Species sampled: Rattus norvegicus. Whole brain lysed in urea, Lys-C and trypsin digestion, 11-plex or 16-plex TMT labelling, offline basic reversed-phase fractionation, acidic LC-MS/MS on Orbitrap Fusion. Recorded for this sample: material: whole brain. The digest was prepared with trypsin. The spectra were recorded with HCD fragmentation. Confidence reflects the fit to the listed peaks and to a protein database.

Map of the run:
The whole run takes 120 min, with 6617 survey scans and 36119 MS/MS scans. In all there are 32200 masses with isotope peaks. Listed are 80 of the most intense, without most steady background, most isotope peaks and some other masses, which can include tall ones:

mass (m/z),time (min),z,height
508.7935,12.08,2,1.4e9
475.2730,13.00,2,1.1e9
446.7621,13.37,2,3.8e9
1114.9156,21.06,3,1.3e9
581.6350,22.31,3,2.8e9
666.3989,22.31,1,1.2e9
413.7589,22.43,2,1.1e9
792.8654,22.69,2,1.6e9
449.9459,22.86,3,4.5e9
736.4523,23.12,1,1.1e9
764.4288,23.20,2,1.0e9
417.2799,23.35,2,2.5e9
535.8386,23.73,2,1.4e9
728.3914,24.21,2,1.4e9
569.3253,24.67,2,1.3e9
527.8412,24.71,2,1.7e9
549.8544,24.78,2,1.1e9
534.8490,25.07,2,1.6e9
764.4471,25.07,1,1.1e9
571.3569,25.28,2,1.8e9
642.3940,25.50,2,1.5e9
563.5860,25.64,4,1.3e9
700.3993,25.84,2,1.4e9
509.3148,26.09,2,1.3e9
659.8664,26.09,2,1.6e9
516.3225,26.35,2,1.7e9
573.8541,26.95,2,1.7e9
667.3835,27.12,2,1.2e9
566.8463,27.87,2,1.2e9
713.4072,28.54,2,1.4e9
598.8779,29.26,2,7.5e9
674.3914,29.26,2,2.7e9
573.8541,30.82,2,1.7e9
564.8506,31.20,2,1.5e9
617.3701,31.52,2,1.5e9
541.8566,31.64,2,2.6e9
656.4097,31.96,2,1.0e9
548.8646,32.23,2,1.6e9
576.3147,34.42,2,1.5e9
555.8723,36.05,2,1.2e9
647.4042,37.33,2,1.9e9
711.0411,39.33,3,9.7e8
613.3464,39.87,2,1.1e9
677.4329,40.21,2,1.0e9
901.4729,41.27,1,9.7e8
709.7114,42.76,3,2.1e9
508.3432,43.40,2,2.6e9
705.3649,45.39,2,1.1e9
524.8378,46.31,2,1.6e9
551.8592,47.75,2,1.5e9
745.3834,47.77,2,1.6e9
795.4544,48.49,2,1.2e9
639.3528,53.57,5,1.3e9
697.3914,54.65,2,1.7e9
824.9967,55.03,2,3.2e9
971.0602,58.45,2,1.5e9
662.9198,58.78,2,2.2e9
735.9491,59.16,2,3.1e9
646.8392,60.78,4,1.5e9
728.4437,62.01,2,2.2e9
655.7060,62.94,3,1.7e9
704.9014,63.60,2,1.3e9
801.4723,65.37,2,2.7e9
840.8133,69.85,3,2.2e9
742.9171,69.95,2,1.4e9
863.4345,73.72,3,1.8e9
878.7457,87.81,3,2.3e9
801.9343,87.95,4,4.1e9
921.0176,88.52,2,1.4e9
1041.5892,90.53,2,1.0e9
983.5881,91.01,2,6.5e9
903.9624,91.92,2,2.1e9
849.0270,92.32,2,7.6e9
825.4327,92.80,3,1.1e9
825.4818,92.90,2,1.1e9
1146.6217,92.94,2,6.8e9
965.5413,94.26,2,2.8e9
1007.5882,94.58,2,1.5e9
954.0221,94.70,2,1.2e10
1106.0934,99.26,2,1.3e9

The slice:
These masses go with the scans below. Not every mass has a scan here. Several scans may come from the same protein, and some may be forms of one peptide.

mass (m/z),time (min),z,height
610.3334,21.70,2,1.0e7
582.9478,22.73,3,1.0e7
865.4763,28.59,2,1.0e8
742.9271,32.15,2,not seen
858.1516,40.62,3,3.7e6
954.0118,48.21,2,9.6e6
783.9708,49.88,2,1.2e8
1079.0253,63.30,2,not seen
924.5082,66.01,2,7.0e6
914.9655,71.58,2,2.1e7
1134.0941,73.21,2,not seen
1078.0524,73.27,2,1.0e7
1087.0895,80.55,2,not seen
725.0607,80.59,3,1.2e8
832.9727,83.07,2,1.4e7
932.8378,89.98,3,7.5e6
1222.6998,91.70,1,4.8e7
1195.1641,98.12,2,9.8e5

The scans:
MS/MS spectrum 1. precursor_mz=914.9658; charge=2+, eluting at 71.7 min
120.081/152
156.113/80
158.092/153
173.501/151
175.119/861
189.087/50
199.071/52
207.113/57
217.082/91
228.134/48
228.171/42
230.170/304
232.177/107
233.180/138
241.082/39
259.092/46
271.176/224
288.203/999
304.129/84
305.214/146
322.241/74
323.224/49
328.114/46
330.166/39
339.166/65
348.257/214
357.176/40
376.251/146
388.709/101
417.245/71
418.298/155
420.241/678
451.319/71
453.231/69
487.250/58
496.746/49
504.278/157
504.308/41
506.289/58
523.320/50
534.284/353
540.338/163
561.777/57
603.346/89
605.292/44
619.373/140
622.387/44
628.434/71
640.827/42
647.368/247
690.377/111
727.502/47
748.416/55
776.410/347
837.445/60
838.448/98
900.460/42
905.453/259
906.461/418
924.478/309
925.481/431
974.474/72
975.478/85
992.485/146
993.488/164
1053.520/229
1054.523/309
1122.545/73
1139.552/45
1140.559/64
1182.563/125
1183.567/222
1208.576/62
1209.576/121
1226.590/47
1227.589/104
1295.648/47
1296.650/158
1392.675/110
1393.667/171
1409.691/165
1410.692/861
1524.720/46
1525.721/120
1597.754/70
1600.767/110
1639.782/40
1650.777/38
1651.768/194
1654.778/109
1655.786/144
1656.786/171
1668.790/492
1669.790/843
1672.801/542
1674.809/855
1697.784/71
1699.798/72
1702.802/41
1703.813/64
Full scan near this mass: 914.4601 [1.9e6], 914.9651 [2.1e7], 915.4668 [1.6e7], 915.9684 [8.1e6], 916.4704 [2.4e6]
Shortlist: {"[TMTpro]-DNLEESFSVSELR": "secure"}
From: Endoribonuclease LACTB2 (Lactb2, Q561R9)
Interpreted peaks: {"y1": 175.119, "y2": 288.203, "y3": 417.245, "y4": 504.278, "y5": 603.346, "y6": 690.377, "y7": 837.445, "y8": 924.478, "y9": 1053.520, "y10": 1182.563, "y11": 1295.648, "y12": 1409.691, "b1": 420.241, "b2": 534.284, "b3": 647.368, "b4": 776.410, "b5": 905.453, "b6": 992.485, "b7": 1139.552, "b8": 1226.590, "y1-NH3": 158.092, "y2-NH3": 271.176, "y4-NH3": 487.250, "y12-NH3": 1392.675, "b6-H2O": 974.474, "b8-H2O": 1208.576, "a2": 506.289, "a3": 619.373, "a4": 748.416, "parent-NH3++": 906.461, "int ES-CO": 189.087, "int ES-H2O": 199.071, "int ES": 217.082, "int NL": 228.134, "int EE-H2O": 241.082, "int EE": 259.092, "int SEL": 330.166, "int NLE-H2O": 339.166, "int NLE": 357.176, "F immonium": 120.081, "tag ion": 305.214, "b6-H2O M+1": 975.478, "b6 M+1": 993.488, "b7 M+1": 1140.559}

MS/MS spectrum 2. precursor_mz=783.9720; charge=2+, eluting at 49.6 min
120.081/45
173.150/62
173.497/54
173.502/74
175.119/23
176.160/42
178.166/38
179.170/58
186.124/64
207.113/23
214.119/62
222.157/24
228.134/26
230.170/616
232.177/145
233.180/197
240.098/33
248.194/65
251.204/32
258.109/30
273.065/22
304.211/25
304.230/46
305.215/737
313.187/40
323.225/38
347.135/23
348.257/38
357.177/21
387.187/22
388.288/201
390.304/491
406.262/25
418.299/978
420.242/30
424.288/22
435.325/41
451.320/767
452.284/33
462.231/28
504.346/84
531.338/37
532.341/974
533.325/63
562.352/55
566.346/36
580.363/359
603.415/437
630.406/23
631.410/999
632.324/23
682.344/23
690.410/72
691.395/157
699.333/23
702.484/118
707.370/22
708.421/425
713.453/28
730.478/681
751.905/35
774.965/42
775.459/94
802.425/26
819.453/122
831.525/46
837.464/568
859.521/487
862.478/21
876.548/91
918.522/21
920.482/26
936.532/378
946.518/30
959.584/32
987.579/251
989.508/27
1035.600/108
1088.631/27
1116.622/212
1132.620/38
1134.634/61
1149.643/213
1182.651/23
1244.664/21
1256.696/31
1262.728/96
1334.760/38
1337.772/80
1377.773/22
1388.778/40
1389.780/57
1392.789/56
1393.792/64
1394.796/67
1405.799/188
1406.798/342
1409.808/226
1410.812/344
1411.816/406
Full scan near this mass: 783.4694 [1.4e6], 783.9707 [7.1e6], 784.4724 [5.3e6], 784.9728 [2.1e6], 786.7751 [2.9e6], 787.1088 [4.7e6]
Shortlist: {"[TMTpro]-LNVVEQEK[TMTpro]": "secure"}
From: Alpha-enolase (Eno1, P04764)
Interpreted peaks: {"y1": 451.320, "y2": 580.363, "y3": 708.421, "y4": 837.464, "y5": 936.532, "y6": 1035.600, "y7": 1149.643, "b1": 418.299, "b2": 532.341, "b3": 631.410, "b4": 730.478, "b5": 859.521, "b6": 987.579, "b7": 1116.622, "y2-H2O": 562.352, "y3-H2O": 690.410, "y3-NH3": 691.395, "y4-H2O": 819.453, "y5-H2O": 918.522, "y7-NH3": 1132.620, "b4-NH3": 713.453, "a1": 390.304, "a2": 504.346, "a3": 603.415, "a4": 702.484, "a5": 831.525, "a6": 959.584, "a7": 1088.631, "parent-H2O++": 774.965, "parent-NH3++": 775.459, "int NV-CO": 186.124, "int NV": 214.119, "int EQ-H2O": 240.098, "int EQ": 258.109, "int NVV": 313.187, "int VEQ": 357.177, "tag ion": 305.215}

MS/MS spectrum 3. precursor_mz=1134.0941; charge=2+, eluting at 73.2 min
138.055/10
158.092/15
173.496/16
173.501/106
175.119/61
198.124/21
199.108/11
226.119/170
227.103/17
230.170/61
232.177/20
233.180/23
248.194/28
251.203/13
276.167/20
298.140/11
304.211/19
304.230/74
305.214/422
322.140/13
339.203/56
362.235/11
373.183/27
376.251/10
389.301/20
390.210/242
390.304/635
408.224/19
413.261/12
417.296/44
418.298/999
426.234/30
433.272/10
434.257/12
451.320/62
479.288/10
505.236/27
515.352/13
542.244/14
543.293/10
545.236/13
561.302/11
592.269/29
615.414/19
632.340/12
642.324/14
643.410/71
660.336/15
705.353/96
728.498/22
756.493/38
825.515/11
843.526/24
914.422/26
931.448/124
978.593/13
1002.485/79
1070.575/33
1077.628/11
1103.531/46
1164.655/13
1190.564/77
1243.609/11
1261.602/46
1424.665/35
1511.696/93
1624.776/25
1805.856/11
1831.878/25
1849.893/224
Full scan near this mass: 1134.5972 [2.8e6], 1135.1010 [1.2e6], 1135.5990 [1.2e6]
Shortlist: {"[TMTpro]-IPQISYASTAPELSDNTR": "secure"}
From: Metabotropic glutamate receptor 8 (Grm8, P70579)
Interpreted peaks: {"y1": 175.119, "y2": 276.167, "y3": 390.210, "y4": 505.236, "y5": 592.269, "y6": 705.353, "y8": 931.448, "y9": 1002.485, "y10": 1103.531, "y11": 1190.564, "y12": 1261.602, "y13": 1424.665, "y14": 1511.696, "y15": 1624.776, "y17": 1849.893, "b1": 418.298, "b2": 515.352, "b3": 643.410, "b4": 756.493, "b5": 843.526, "b7": 1077.628, "b8": 1164.655, "y1-NH3": 158.092, "y3-NH3": 373.183, "y8-NH3": 914.422, "y17-H2O": 1831.878, "b5-H2O": 825.515, "a1": 390.304, "a3": 615.414, "a4": 728.498, "int PQ-CO": 198.124, "int PE-CO": 199.108, "int PQ": 226.119, "int PE": 227.103, "int APE": 298.140, "int SYA": 322.140, "int PQI": 339.203, "int PQIS": 426.234, "int PELSD": 542.244, "int PQISYA": 660.336, "tag ion": 305.214}

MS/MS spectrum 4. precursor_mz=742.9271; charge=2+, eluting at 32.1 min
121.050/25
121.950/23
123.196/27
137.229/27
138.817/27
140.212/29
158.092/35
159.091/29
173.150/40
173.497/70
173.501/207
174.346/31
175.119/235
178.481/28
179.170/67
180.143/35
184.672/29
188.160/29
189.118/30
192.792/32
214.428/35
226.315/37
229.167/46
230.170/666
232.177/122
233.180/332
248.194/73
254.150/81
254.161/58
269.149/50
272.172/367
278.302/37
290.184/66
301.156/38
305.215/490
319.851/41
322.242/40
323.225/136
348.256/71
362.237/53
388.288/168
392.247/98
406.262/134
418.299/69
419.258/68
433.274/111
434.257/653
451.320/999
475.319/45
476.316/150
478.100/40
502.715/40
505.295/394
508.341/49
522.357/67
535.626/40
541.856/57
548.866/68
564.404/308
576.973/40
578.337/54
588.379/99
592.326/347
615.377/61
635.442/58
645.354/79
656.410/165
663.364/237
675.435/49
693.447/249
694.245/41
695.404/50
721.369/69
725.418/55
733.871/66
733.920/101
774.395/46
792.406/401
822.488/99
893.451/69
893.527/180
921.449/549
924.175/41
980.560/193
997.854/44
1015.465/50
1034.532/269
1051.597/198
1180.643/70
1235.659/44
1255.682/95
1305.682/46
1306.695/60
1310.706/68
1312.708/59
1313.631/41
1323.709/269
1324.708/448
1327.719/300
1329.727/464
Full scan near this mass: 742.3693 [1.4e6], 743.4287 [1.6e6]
Shortlist: {"[TMTpro]-EASAEELK[TMTpro]": "secure"}
From: DnaJ homolog subfamily C member 11 (Dnajc11, A6IUF7)
Interpreted peaks: {"y1": 451.320, "y2": 564.404, "y3": 693.447, "y4": 822.488, "y5": 893.527, "y6": 980.560, "y7": 1051.597, "b1": 434.257, "b2": 505.295, "b3": 592.326, "b4": 663.364, "b5": 792.406, "b6": 921.449, "b7": 1034.532, "y3-H2O": 675.435, "b4-H2O": 645.354, "b5-H2O": 774.395, "a1": 406.262, "a6": 893.451, "parent-H2O++": 733.920, "tag ion": 305.215}

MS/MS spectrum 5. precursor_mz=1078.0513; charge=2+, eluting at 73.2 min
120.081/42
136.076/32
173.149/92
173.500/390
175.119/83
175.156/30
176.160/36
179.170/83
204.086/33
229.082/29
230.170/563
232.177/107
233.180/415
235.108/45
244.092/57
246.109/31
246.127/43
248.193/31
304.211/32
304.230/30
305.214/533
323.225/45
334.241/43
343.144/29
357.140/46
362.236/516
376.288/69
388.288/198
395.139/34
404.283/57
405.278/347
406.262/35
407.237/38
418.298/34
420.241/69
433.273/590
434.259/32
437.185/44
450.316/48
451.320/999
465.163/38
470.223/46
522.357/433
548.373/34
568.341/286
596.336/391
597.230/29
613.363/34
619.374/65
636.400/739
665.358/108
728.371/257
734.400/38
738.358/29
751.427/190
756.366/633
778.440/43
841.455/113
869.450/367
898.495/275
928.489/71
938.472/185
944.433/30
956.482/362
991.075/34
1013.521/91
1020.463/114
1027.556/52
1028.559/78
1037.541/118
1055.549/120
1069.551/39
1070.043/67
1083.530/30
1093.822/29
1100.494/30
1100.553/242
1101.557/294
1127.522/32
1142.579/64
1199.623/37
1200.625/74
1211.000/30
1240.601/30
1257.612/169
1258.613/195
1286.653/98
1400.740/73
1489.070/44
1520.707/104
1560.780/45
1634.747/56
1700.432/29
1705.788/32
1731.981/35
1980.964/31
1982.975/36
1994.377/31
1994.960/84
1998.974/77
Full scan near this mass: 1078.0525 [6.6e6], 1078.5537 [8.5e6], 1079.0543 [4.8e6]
Shortlist: {"[TMTpro]-GAYC[Carbamidomethyl]LSVSDFDNAK[TMTpro]": "secure"}
From: Proto-oncogene tyrosine-protein kinase Src (Src, Q9WUD9)
Interpreted peaks: {"y1": 451.320, "y2": 522.357, "y3": 636.400, "y4": 751.427, "y5": 898.495, "y6": 1013.521, "y7": 1100.553, "y8": 1199.623, "y9": 1286.653, "b1": 362.236, "b2": 433.273, "b3": 596.336, "b4": 756.366, "b5": 869.450, "b6": 956.482, "b7": 1055.549, "b8": 1142.579, "b9": 1257.612, "y3-NH3": 619.374, "y4-NH3": 734.400, "y7-NH3": 1083.530, "b4-H2O": 738.358, "b6-H2O": 938.472, "b7-H2O": 1037.541, "a1": 334.241, "a2": 405.278, "a3": 568.341, "a4": 728.371, "a5": 841.455, "a6": 928.489, "a7": 1027.556, "int AY": 235.108, "int AYC[Carbamidomethyl]": 395.139, "int YC[Carbamidomethyl]L": 437.185, "int SDFD": 465.163, "F immonium": 120.081, "Y immonium": 136.076, "tag ion": 305.214, "y7 M+1": 1101.557, "b9 M+1": 1258.613}

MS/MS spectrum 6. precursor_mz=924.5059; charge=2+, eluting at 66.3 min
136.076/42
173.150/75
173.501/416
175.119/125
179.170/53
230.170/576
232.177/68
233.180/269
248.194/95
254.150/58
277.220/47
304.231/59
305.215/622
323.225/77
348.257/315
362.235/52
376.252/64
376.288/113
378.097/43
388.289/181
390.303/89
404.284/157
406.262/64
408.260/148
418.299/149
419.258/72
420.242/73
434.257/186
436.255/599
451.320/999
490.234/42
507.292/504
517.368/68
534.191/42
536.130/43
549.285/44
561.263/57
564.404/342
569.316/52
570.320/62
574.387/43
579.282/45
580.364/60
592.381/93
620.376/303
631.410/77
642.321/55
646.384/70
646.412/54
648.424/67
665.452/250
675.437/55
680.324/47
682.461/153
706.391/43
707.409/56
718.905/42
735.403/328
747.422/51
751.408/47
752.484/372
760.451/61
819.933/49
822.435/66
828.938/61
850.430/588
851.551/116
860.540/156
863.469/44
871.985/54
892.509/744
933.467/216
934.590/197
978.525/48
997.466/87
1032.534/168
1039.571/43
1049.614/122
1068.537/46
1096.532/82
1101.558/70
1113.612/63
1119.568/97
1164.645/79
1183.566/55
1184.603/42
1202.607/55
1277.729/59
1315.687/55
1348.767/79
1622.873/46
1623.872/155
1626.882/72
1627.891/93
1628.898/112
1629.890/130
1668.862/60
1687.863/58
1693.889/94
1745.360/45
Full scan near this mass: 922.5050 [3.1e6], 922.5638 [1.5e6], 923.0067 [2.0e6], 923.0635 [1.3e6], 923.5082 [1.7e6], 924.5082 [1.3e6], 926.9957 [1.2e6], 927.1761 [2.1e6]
Shortlist: {"[TMTpro]-MALDDM[Oxidation]VSTLK[TMTpro]": "secure"}
From: T-complex protein 1 subunit gamma (Cct3, Q6P502)
Interpreted peaks: {"y1": 451.320, "y2": 564.404, "y3": 665.452, "y4": 752.484, "y5": 851.551, "y7": 1113.612, "b1": 436.255, "b2": 507.292, "b3": 620.376, "b4": 735.403, "b5": 850.430, "b6": 997.466, "b7": 1096.532, "b8": 1183.566, "y3-NH3": 648.424, "y6-CH4SO": 934.590, "y7-CH4SO": 1049.614, "y8-CH4SO": 1164.645, "y9-CH4SO": 1277.729, "y10-CH4SO": 1348.767, "b6-CH4SO": 933.467, "b7-CH4SO": 1032.534, "b8-CH4SO": 1119.568, "a1": 408.260, "a3": 592.381, "a4": 707.409, "a5": 822.435, "a7": 1068.537, "parent-CH4SO++": 892.509, "int DDM[Oxidation]": 378.097, "tag ion": 305.215}

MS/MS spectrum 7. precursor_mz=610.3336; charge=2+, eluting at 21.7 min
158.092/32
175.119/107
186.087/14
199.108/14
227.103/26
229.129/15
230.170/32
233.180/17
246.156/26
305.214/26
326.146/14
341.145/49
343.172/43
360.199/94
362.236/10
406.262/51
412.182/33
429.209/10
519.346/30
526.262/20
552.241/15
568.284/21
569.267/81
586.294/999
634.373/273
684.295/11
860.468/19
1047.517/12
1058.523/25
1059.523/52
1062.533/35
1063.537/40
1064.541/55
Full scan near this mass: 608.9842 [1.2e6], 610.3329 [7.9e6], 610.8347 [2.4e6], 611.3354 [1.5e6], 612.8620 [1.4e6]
Shortlist: {"[TMTpro]-TLDPENAR": "secure"}
From: Metabotropic glutamate receptor 8 (Grm8, P70579)
Interpreted peaks: {"y1": 175.119, "y2": 246.156, "y3": 360.199, "y5": 586.294, "b1": 406.262, "b2": 519.346, "b3": 634.373, "b5": 860.468, "y1-NH3": 158.092, "y2-NH3": 229.129, "y3-NH3": 343.172, "y5-H2O": 568.284, "y5-NH3": 569.267, "y6-NH3": 684.295, "int NA": 186.087, "int PE-CO": 199.108, "int PE": 227.103, "int PEN": 341.145, "int PENA": 412.182, "tag ion": 305.214}

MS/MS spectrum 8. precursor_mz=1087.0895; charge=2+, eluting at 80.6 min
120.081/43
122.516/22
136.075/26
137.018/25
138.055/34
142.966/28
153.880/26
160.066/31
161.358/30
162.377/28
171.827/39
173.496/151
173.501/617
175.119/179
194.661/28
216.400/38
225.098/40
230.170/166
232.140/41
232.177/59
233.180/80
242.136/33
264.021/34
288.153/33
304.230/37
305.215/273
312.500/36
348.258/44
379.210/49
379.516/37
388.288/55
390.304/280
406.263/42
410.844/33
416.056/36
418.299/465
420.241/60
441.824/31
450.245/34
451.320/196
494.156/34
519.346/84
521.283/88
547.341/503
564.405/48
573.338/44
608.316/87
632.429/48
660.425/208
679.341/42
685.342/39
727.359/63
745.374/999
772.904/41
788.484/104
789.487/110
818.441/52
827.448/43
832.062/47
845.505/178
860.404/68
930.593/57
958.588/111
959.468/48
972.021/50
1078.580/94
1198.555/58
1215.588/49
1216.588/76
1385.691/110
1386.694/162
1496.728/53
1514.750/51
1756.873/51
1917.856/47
Shortlist: {"[TMTpro]-LELQGIQGAVDHSAAFGR": "secure"}
From: Glyoxalase domain-containing protein 4 (Glod4, Q5I0D1)
Interpreted peaks: {"y1": 175.119, "y2": 232.140, "y3": 379.210, "y4": 450.245, "y5": 521.283, "y6": 608.316, "y7": 745.374, "y8": 860.404, "y9": 959.468, "y12": 1215.588, "y14": 1385.691, "b1": 418.299, "b2": 547.341, "b3": 660.425, "b4": 788.484, "b5": 845.505, "b6": 958.588, "y7-H2O": 727.359, "y12-NH3": 1198.555, "y15-NH3": 1496.728, "b13-NH3++": 818.441, "a1": 390.304, "a2": 519.346, "a3": 632.429, "a6": 930.593, "parent-NH3++": 1078.580, "int HS": 225.098, "F immonium": 120.081, "tag ion": 305.215, "y14 M+1": 1386.694}

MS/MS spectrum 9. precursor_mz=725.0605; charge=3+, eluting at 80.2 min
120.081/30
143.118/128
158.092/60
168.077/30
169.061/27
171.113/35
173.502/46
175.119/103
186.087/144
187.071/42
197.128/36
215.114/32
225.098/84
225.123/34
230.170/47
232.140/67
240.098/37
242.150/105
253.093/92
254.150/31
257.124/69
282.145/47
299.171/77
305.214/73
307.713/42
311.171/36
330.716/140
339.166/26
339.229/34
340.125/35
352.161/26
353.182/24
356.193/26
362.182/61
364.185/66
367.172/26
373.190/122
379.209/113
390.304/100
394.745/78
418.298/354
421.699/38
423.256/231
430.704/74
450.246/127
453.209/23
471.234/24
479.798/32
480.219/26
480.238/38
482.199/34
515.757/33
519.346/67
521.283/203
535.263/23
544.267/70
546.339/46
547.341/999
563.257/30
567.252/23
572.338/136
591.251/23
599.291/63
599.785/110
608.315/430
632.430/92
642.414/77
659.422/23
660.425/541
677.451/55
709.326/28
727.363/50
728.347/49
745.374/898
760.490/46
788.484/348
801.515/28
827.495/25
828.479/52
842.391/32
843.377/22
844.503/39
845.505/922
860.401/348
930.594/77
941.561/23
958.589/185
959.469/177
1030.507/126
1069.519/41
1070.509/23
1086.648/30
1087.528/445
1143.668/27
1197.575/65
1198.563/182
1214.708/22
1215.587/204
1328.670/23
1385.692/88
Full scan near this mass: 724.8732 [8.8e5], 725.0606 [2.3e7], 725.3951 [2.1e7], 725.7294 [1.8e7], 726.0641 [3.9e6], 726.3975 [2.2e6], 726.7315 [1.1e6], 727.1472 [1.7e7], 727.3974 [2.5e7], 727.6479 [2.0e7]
The same neutral mass as scan 8, in a different charge state and at about the same time. Recurring here: that scan's y4, y5, y6, y7, y8, y9, y12 and y14.
Shortlist: {"[TMTpro]-LELQGIQGAVDHSAAFGR": "secure"}
From: Glyoxalase domain-containing protein 4 (Glod4, Q5I0D1)
Interpreted peaks: {"y1": 175.119, "y2": 232.140, "y3": 379.209, "y4": 450.246, "y5": 521.283, "y6": 608.315, "y7": 745.374, "y7++": 373.190, "y8": 860.401, "y8++": 430.704, "y9": 959.469, "y9++": 480.238, "y10": 1030.507, "y10++": 515.757, "y11": 1087.528, "y11++": 544.267, "y12": 1215.587, "y13": 1328.670, "y14": 1385.692, "b1": 418.298, "b2": 547.341, "b3": 660.425, "b4": 788.484, "b5": 845.505, "b6": 958.589, "b7": 1086.648, "b8": 1143.668, "b9": 1214.708, "y1-NH3": 158.092, "y2-NH3": 215.114, "y3-NH3": 362.182, "y7-H2O": 727.363, "y7-NH3": 728.347, "y7-H2O++": 364.185, "y8-H2O": 842.391, "y8-NH3": 843.377, "y8-H2O++": 421.699, "y9-H2O++": 471.234, "y11-H2O": 1069.519, "y11-NH3": 1070.509, "y11-H2O++": 535.263, "y12-H2O": 1197.575, "y12-NH3": 1198.563, "y12-H2O++": 599.291, "y12-NH3++": 599.785, "b3-H2O": 642.414, "b5-H2O": 827.495, "b5-NH3": 828.479, "b6-NH3": 941.561, "a1": 390.304, "a2": 519.346, "a3": 632.430, "a4": 760.490, "a6": 930.594, "int GI-CO": 143.118, "int GI": 171.113, "int QG": 186.087, "int HS": 225.098, "int LQ": 242.150, "int DH": 253.093, "int QGA": 257.124, "int LQG": 299.171, "int DHS": 340.125, "int VDH": 352.161, "int GIQG": 356.193, "int HSAA": 367.172, "F immonium": 120.081, "tag ion": 305.214}

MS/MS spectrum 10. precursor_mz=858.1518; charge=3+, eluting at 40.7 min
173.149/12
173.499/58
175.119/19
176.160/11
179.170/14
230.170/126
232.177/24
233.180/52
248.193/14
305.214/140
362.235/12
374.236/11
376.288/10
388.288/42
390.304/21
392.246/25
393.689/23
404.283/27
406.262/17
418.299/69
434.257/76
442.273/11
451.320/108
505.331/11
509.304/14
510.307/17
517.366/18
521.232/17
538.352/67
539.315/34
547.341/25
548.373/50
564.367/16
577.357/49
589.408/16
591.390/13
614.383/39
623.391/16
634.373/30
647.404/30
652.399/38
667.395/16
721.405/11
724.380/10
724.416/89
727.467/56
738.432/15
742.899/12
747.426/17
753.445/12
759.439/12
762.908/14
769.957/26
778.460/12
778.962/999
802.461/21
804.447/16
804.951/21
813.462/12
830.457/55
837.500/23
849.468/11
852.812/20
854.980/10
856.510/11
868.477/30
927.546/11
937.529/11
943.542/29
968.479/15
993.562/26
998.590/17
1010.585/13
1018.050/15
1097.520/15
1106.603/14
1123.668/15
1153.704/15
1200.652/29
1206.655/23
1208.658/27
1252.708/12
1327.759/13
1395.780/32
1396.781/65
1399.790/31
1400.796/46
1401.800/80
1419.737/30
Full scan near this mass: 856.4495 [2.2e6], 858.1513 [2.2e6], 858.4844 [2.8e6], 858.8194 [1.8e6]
Shortlist: {"[TMTpro]-LSESK[TMTpro]PNENQLGESK[TMTpro]": "secure"}
From: Nipped-B protein (Nipbl, A0A0G2K0J4)
Interpreted peaks: {"y1": 451.320, "y2": 538.352, "y3": 667.395, "y4": 724.416, "y5": 837.500, "y10": 1419.737, "b1": 418.299, "b2": 505.331, "b3": 634.373, "b4": 721.405, "b5": 1153.704, "b5++": 577.357, "b8++": 747.426, "b9++": 804.447, "b10++": 868.477, "b13++": 1018.050, "a1": 390.304, "tag ion": 305.214, "b9++ M+1": 804.951}

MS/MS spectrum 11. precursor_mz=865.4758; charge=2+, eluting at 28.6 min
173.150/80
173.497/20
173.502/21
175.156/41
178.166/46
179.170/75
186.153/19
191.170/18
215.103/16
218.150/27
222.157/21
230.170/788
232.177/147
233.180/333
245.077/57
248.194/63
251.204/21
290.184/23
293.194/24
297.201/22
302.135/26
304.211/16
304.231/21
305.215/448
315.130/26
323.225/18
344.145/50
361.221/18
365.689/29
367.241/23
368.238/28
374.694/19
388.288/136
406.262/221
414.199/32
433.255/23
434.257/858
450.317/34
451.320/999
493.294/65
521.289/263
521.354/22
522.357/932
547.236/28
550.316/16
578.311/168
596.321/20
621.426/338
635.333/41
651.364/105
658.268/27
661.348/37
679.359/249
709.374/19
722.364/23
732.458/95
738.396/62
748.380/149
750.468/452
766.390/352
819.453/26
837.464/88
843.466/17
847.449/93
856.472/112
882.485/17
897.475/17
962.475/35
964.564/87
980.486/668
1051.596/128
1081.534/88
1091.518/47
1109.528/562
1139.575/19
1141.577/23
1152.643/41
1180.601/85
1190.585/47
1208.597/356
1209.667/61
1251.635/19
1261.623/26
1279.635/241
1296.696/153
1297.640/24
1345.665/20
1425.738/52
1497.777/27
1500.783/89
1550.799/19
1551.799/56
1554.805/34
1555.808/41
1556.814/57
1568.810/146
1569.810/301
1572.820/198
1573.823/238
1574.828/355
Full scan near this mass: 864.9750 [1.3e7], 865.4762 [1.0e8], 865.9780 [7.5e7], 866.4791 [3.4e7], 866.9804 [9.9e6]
Shortlist: {"[TMTpro]-ESGTSVDEVAK[TMTpro]": "secure"}
From: Methionine aminopeptidase 2 (Metap2, P38062)
Interpreted peaks: {"y1": 451.320, "y2": 522.357, "y3": 621.426, "y4": 750.468, "y5++": 433.255, "y6": 964.564, "y7": 1051.596, "y8": 1152.643, "y9": 1209.667, "y10": 1296.696, "b1": 434.257, "b2": 521.289, "b3": 578.311, "b4": 679.359, "b5": 766.390, "b7": 980.486, "b8": 1109.528, "b9": 1208.597, "b10": 1279.635, "y4-H2O": 732.458, "b4-H2O": 661.348, "b5-H2O": 748.380, "b6-H2O": 847.449, "b7-H2O": 962.475, "b8-H2O": 1091.518, "b9-H2O": 1190.585, "b10-H2O": 1261.623, "a1": 406.262, "a2": 493.294, "a3": 550.316, "a4": 651.364, "a5": 738.396, "a8": 1081.534, "a9": 1180.601, "a10": 1251.635, "parent-H2O++": 856.472, "int VD": 215.103, "int DE": 245.077, "int SVD": 302.135, "int VDE": 344.145, "tag ion": 305.215}

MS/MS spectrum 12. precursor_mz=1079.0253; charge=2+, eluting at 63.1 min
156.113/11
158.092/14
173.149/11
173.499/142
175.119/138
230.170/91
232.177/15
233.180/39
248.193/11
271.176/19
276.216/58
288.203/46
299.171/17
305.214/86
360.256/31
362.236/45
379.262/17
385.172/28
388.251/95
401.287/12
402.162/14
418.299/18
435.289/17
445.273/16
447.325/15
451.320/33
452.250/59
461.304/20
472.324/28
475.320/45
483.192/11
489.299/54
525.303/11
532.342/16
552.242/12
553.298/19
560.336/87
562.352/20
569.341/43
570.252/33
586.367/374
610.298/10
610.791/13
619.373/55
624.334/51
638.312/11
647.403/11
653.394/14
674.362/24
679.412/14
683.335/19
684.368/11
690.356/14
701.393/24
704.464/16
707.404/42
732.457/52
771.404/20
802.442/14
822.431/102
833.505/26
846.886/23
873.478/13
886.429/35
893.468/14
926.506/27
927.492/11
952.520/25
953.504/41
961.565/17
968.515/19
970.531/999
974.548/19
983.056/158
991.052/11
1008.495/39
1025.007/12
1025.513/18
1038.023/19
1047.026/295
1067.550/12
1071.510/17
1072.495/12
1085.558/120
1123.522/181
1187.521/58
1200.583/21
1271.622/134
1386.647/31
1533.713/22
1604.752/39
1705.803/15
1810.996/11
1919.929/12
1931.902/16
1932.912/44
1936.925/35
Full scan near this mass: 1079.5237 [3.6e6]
Shortlist: {"[TMTpro]-M[Oxidation]TAFDADDPATDNALLR": "secure"}
From: Cadherin-13 (Cdh13, F1M7X3)
Interpreted peaks: {"y1": 175.119, "y2": 288.203, "y3": 401.287, "y4": 472.324, "y5": 586.367, "y6": 701.393, "y7": 802.442, "y8": 873.478, "y9": 970.531, "y10": 1085.558, "y11": 1200.583, "y12": 1271.622, "y13": 1386.647, "y14": 1533.713, "y15": 1604.752, "y16": 1705.803, "b1": 452.250, "b2": 553.298, "b3": 624.334, "b4": 771.404, "b5": 886.429, "b7": 1072.495, "b8": 1187.521, "y1-NH3": 158.092, "y2-NH3": 271.176, "y5-NH3": 569.341, "y6-NH3": 684.368, "y9-H2O": 952.520, "y9-NH3": 953.504, "y10-H2O": 1067.550, "b2-CH4SO": 489.299, "b3-CH4SO": 560.336, "b4-CH4SO": 707.404, "b5-CH4SO": 822.431, "b6-CH4SO": 893.468, "b7-CH4SO": 1008.495, "b8-CH4SO": 1123.522, "a2": 525.303, "parent-CH4SO++": 1047.026, "int NAL": 299.171, "int DPAT": 385.172, "int ATDN": 402.162, "int PATDNA": 570.252, "tag ion": 305.214}

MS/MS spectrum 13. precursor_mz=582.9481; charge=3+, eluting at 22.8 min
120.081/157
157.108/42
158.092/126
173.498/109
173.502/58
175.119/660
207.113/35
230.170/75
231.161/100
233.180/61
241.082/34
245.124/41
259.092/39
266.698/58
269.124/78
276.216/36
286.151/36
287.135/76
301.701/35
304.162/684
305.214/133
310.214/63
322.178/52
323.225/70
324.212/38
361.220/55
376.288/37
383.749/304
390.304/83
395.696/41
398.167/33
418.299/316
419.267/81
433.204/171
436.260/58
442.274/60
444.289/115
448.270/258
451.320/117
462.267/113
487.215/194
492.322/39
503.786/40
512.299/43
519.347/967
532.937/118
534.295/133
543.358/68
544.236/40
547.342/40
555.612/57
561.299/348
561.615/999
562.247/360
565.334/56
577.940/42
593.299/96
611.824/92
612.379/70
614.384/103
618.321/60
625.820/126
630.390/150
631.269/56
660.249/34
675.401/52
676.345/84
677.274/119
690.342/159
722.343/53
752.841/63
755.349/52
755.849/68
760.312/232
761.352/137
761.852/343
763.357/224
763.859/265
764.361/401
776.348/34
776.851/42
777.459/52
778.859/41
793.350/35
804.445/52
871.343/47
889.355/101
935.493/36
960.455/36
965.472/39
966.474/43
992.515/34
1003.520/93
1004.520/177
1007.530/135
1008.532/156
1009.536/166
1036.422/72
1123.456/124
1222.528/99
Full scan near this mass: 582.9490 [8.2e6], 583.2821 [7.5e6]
Shortlist: {"[TMTpro]-RVSFEM[Oxidation]DEEER": "secure"}
From: MICOS complex subunit Mic25 (Chchd6, D4A7N1)
Interpreted peaks: {"y1": 175.119, "y2": 304.162, "y3": 433.204, "y4": 562.247, "y5": 677.274, "b1++": 231.161, "b3++": 324.212, "b5++": 462.267, "b7++": 593.299, "b9++": 722.343, "y1-H2O": 157.108, "y1-NH3": 158.092, "y2-H2O": 286.151, "y2-NH3": 287.135, "y4-H2O": 544.236, "y5-NH3": 660.249, "y6-CH4SO": 760.312, "y7-CH4SO": 889.355, "y8-CH4SO": 1036.422, "y9-CH4SO": 1123.456, "y10-CH4SO": 1222.528, "b2-NH3": 543.358, "b3-NH3": 630.390, "b4-NH3": 777.459, "parent-CH4SO+++": 561.615, "F immonium": 120.081, "tag ion": 305.214}

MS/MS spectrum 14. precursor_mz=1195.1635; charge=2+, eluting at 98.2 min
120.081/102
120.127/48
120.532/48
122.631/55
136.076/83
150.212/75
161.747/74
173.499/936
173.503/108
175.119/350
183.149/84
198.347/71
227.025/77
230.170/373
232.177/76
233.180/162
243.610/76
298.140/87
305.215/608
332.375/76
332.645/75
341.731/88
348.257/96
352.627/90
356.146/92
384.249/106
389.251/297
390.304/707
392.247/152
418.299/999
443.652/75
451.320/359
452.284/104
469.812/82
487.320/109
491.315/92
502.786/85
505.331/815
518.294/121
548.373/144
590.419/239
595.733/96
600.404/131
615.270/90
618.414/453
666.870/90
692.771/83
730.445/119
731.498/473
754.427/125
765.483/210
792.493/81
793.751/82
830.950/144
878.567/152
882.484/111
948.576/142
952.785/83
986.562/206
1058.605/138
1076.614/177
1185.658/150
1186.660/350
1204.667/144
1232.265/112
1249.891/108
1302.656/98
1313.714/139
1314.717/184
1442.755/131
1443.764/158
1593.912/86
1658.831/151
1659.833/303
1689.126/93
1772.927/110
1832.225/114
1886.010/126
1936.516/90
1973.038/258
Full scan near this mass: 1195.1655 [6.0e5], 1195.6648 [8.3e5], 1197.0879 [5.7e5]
Shortlist: {"[TMTpro]-LSLLSEEQQAANALVETIR": "secure"}
From: RCG23015, isoform CRA_a (rCG_23015, A6KRC4)
Interpreted peaks: {"y1": 175.119, "y3": 389.251, "y4": 518.294, "y6": 730.445, "y9": 986.562, "y11": 1185.658, "y12": 1313.714, "y13": 1442.755, "y15": 1658.831, "b1": 418.299, "b2": 505.331, "b3": 618.414, "b4": 731.498, "b7": 1076.614, "b8": 1204.667, "b2-H2O": 487.320, "b3-H2O": 600.404, "b7-H2O": 1058.605, "b9-H2O": 1314.717, "a1": 390.304, "a3": 590.419, "parent-NH3++": 1186.660, "tag ion": 305.215, "y13 M+1": 1443.764}

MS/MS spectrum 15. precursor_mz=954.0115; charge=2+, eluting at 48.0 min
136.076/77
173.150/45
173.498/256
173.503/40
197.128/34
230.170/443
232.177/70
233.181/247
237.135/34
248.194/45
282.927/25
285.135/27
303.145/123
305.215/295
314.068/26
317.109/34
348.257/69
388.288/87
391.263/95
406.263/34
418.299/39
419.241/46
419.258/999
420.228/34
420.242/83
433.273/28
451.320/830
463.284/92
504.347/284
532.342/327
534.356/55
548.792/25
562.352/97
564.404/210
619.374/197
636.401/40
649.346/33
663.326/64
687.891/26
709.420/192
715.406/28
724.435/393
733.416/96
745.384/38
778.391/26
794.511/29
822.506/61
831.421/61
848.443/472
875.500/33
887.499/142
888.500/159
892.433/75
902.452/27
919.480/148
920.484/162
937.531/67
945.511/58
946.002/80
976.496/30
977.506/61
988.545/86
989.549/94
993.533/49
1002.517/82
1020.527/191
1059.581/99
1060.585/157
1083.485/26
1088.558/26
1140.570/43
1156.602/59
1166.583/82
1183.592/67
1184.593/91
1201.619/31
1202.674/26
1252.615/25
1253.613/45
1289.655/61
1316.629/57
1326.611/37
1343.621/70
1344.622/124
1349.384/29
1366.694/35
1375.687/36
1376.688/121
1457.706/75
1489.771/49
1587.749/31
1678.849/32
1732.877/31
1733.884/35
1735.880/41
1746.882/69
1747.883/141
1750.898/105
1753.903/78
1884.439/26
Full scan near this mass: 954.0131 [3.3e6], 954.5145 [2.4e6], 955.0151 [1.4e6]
Shortlist: {"[TMTpro]-NISNDATYC[Carbamidomethyl]IK[TMTpro]": "secure"}
From: Endoribonuclease LACTB2 (Lactb2, Q561R9)
Interpreted peaks: {"y1": 451.320, "y2": 564.404, "y3": 724.435, "y4": 887.499, "y5": 988.545, "y6": 1059.581, "y9": 1375.687, "b1": 419.258, "b2": 532.342, "b3": 619.374, "b4": 733.416, "b5": 848.443, "b6": 919.480, "b7": 1020.527, "b8": 1183.592, "b9": 1343.621, "y7-H2O": 1156.602, "b4-H2O": 715.406, "b5-NH3": 831.421, "b6-NH3": 902.452, "b7-H2O": 1002.517, "a1": 391.263, "a2": 504.347, "int SND": 317.109, "Y immonium": 136.076, "tag ion": 305.215, "y4 M+1": 888.500, "b6 M+1": 920.484, "y5 M+1": 989.549, "b8 M+1": 1184.593}

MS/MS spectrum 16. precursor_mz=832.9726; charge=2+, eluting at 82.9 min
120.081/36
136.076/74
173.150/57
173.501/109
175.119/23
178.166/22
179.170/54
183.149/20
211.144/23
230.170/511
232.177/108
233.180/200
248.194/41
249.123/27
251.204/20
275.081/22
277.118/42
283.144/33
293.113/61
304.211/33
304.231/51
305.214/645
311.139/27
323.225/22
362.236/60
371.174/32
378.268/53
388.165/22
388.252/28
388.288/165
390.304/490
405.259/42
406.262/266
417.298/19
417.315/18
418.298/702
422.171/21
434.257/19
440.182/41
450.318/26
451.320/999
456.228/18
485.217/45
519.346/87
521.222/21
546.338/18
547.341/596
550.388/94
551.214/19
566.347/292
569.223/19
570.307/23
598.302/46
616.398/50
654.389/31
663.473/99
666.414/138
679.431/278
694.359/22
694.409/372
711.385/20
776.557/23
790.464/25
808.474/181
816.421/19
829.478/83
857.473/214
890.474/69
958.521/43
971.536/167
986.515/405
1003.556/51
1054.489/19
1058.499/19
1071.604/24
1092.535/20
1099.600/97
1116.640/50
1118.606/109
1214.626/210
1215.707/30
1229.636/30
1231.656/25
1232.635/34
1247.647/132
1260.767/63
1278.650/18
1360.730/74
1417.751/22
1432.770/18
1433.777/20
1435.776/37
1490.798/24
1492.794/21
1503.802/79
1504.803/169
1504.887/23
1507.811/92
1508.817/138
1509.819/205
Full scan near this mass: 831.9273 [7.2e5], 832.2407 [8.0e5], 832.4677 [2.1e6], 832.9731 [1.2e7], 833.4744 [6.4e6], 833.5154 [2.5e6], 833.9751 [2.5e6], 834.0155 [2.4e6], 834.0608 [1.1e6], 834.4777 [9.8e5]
Shortlist: {"[TMTpro]-IEFYELDK[TMTpro]": "secure"}
From: Phosphomannomutase (Pmm2, B5DF46)
Interpreted peaks: {"y1": 451.320, "y2": 566.347, "y3": 679.431, "y4": 808.474, "y5": 971.536, "y6": 1118.606, "y7": 1247.647, "b1": 418.298, "b2": 547.341, "b3": 694.409, "b4": 857.473, "b5": 986.515, "b6": 1099.600, "b7": 1214.626, "y4-H2O": 790.464, "y7-H2O": 1229.636, "a1": 390.304, "a2": 519.346, "a3": 666.414, "a4": 829.478, "a5": 958.521, "a6": 1071.604, "int EF-CO": 249.123, "int EF": 277.118, "int FY-CO": 283.144, "int YE": 293.113, "int FY": 311.139, "int EFY-H2O": 422.171, "int EFY": 440.182, "int YELD": 521.222, "int EFYE": 569.223, "F immonium": 120.081, "Y immonium": 136.076, "tag ion": 305.214}

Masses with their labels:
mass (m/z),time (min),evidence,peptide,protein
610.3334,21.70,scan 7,[TMTpro]-TLDPENAR,Grm8
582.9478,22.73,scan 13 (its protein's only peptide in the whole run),[TMTpro]-RVSFEM[Oxidation]DEEER,Chchd6 (rests on one peptide)
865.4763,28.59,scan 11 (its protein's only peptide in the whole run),[TMTpro]-ESGTSVDEVAK[TMTpro],Metap2 (rests on one peptide)
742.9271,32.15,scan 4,[TMTpro]-EASAEELK[TMTpro],Dnajc11
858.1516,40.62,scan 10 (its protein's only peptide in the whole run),[TMTpro]-LSESK[TMTpro]PNENQLGESK[TMTpro],Nipbl (rests on one peptide)
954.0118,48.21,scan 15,[TMTpro]-NISNDATYC[Carbamidomethyl]IK[TMTpro],Lactb2
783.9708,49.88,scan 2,[TMTpro]-LNVVEQEK[TMTpro],Eno1
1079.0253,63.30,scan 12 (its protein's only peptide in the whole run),[TMTpro]-M[Oxidation]TAFDADDPATDNALLR,Cdh13 (rests on one peptide)
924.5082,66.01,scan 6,[TMTpro]-MALDDM[Oxidation]VSTLK[TMTpro],Cct3
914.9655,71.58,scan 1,[TMTpro]-DNLEESFSVSELR,Lactb2
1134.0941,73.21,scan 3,[TMTpro]-IPQISYASTAPELSDNTR,Grm8
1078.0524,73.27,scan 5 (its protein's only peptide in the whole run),[TMTpro]-GAYC[Carbamidomethyl]LSVSDFDNAK[TMTpro],Src (rests on one peptide)
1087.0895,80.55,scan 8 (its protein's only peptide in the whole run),[TMTpro]-LELQGIQGAVDHSAAFGR,Glod4 (rests on one peptide)
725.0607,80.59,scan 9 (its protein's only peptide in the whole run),[TMTpro]-LELQGIQGAVDHSAAFGR,Glod4 (rests on one peptide)
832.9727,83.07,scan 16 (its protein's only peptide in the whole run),[TMTpro]-IEFYELDK[TMTpro],Pmm2 (rests on one peptide)
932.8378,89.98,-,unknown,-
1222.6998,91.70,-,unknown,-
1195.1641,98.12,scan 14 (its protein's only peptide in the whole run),[TMTpro]-LSLLSEEQQAANALVETIR,"RCG23015, isoform CRA_a (A6KRC4) (rests on one peptide)"

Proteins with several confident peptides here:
- Scans 1 and 15: 2 peptides of Endoribonuclease LACTB2 (Lactb2, Q561R9). These scans cover residues 92-102 and 230-242 of its 288 residues.
- Scans 3 and 7: 2 peptides of Metabotropic glutamate receptor 8 (Grm8, P70579). These scans cover residues 171-188 and 730-737 of its 908 residues.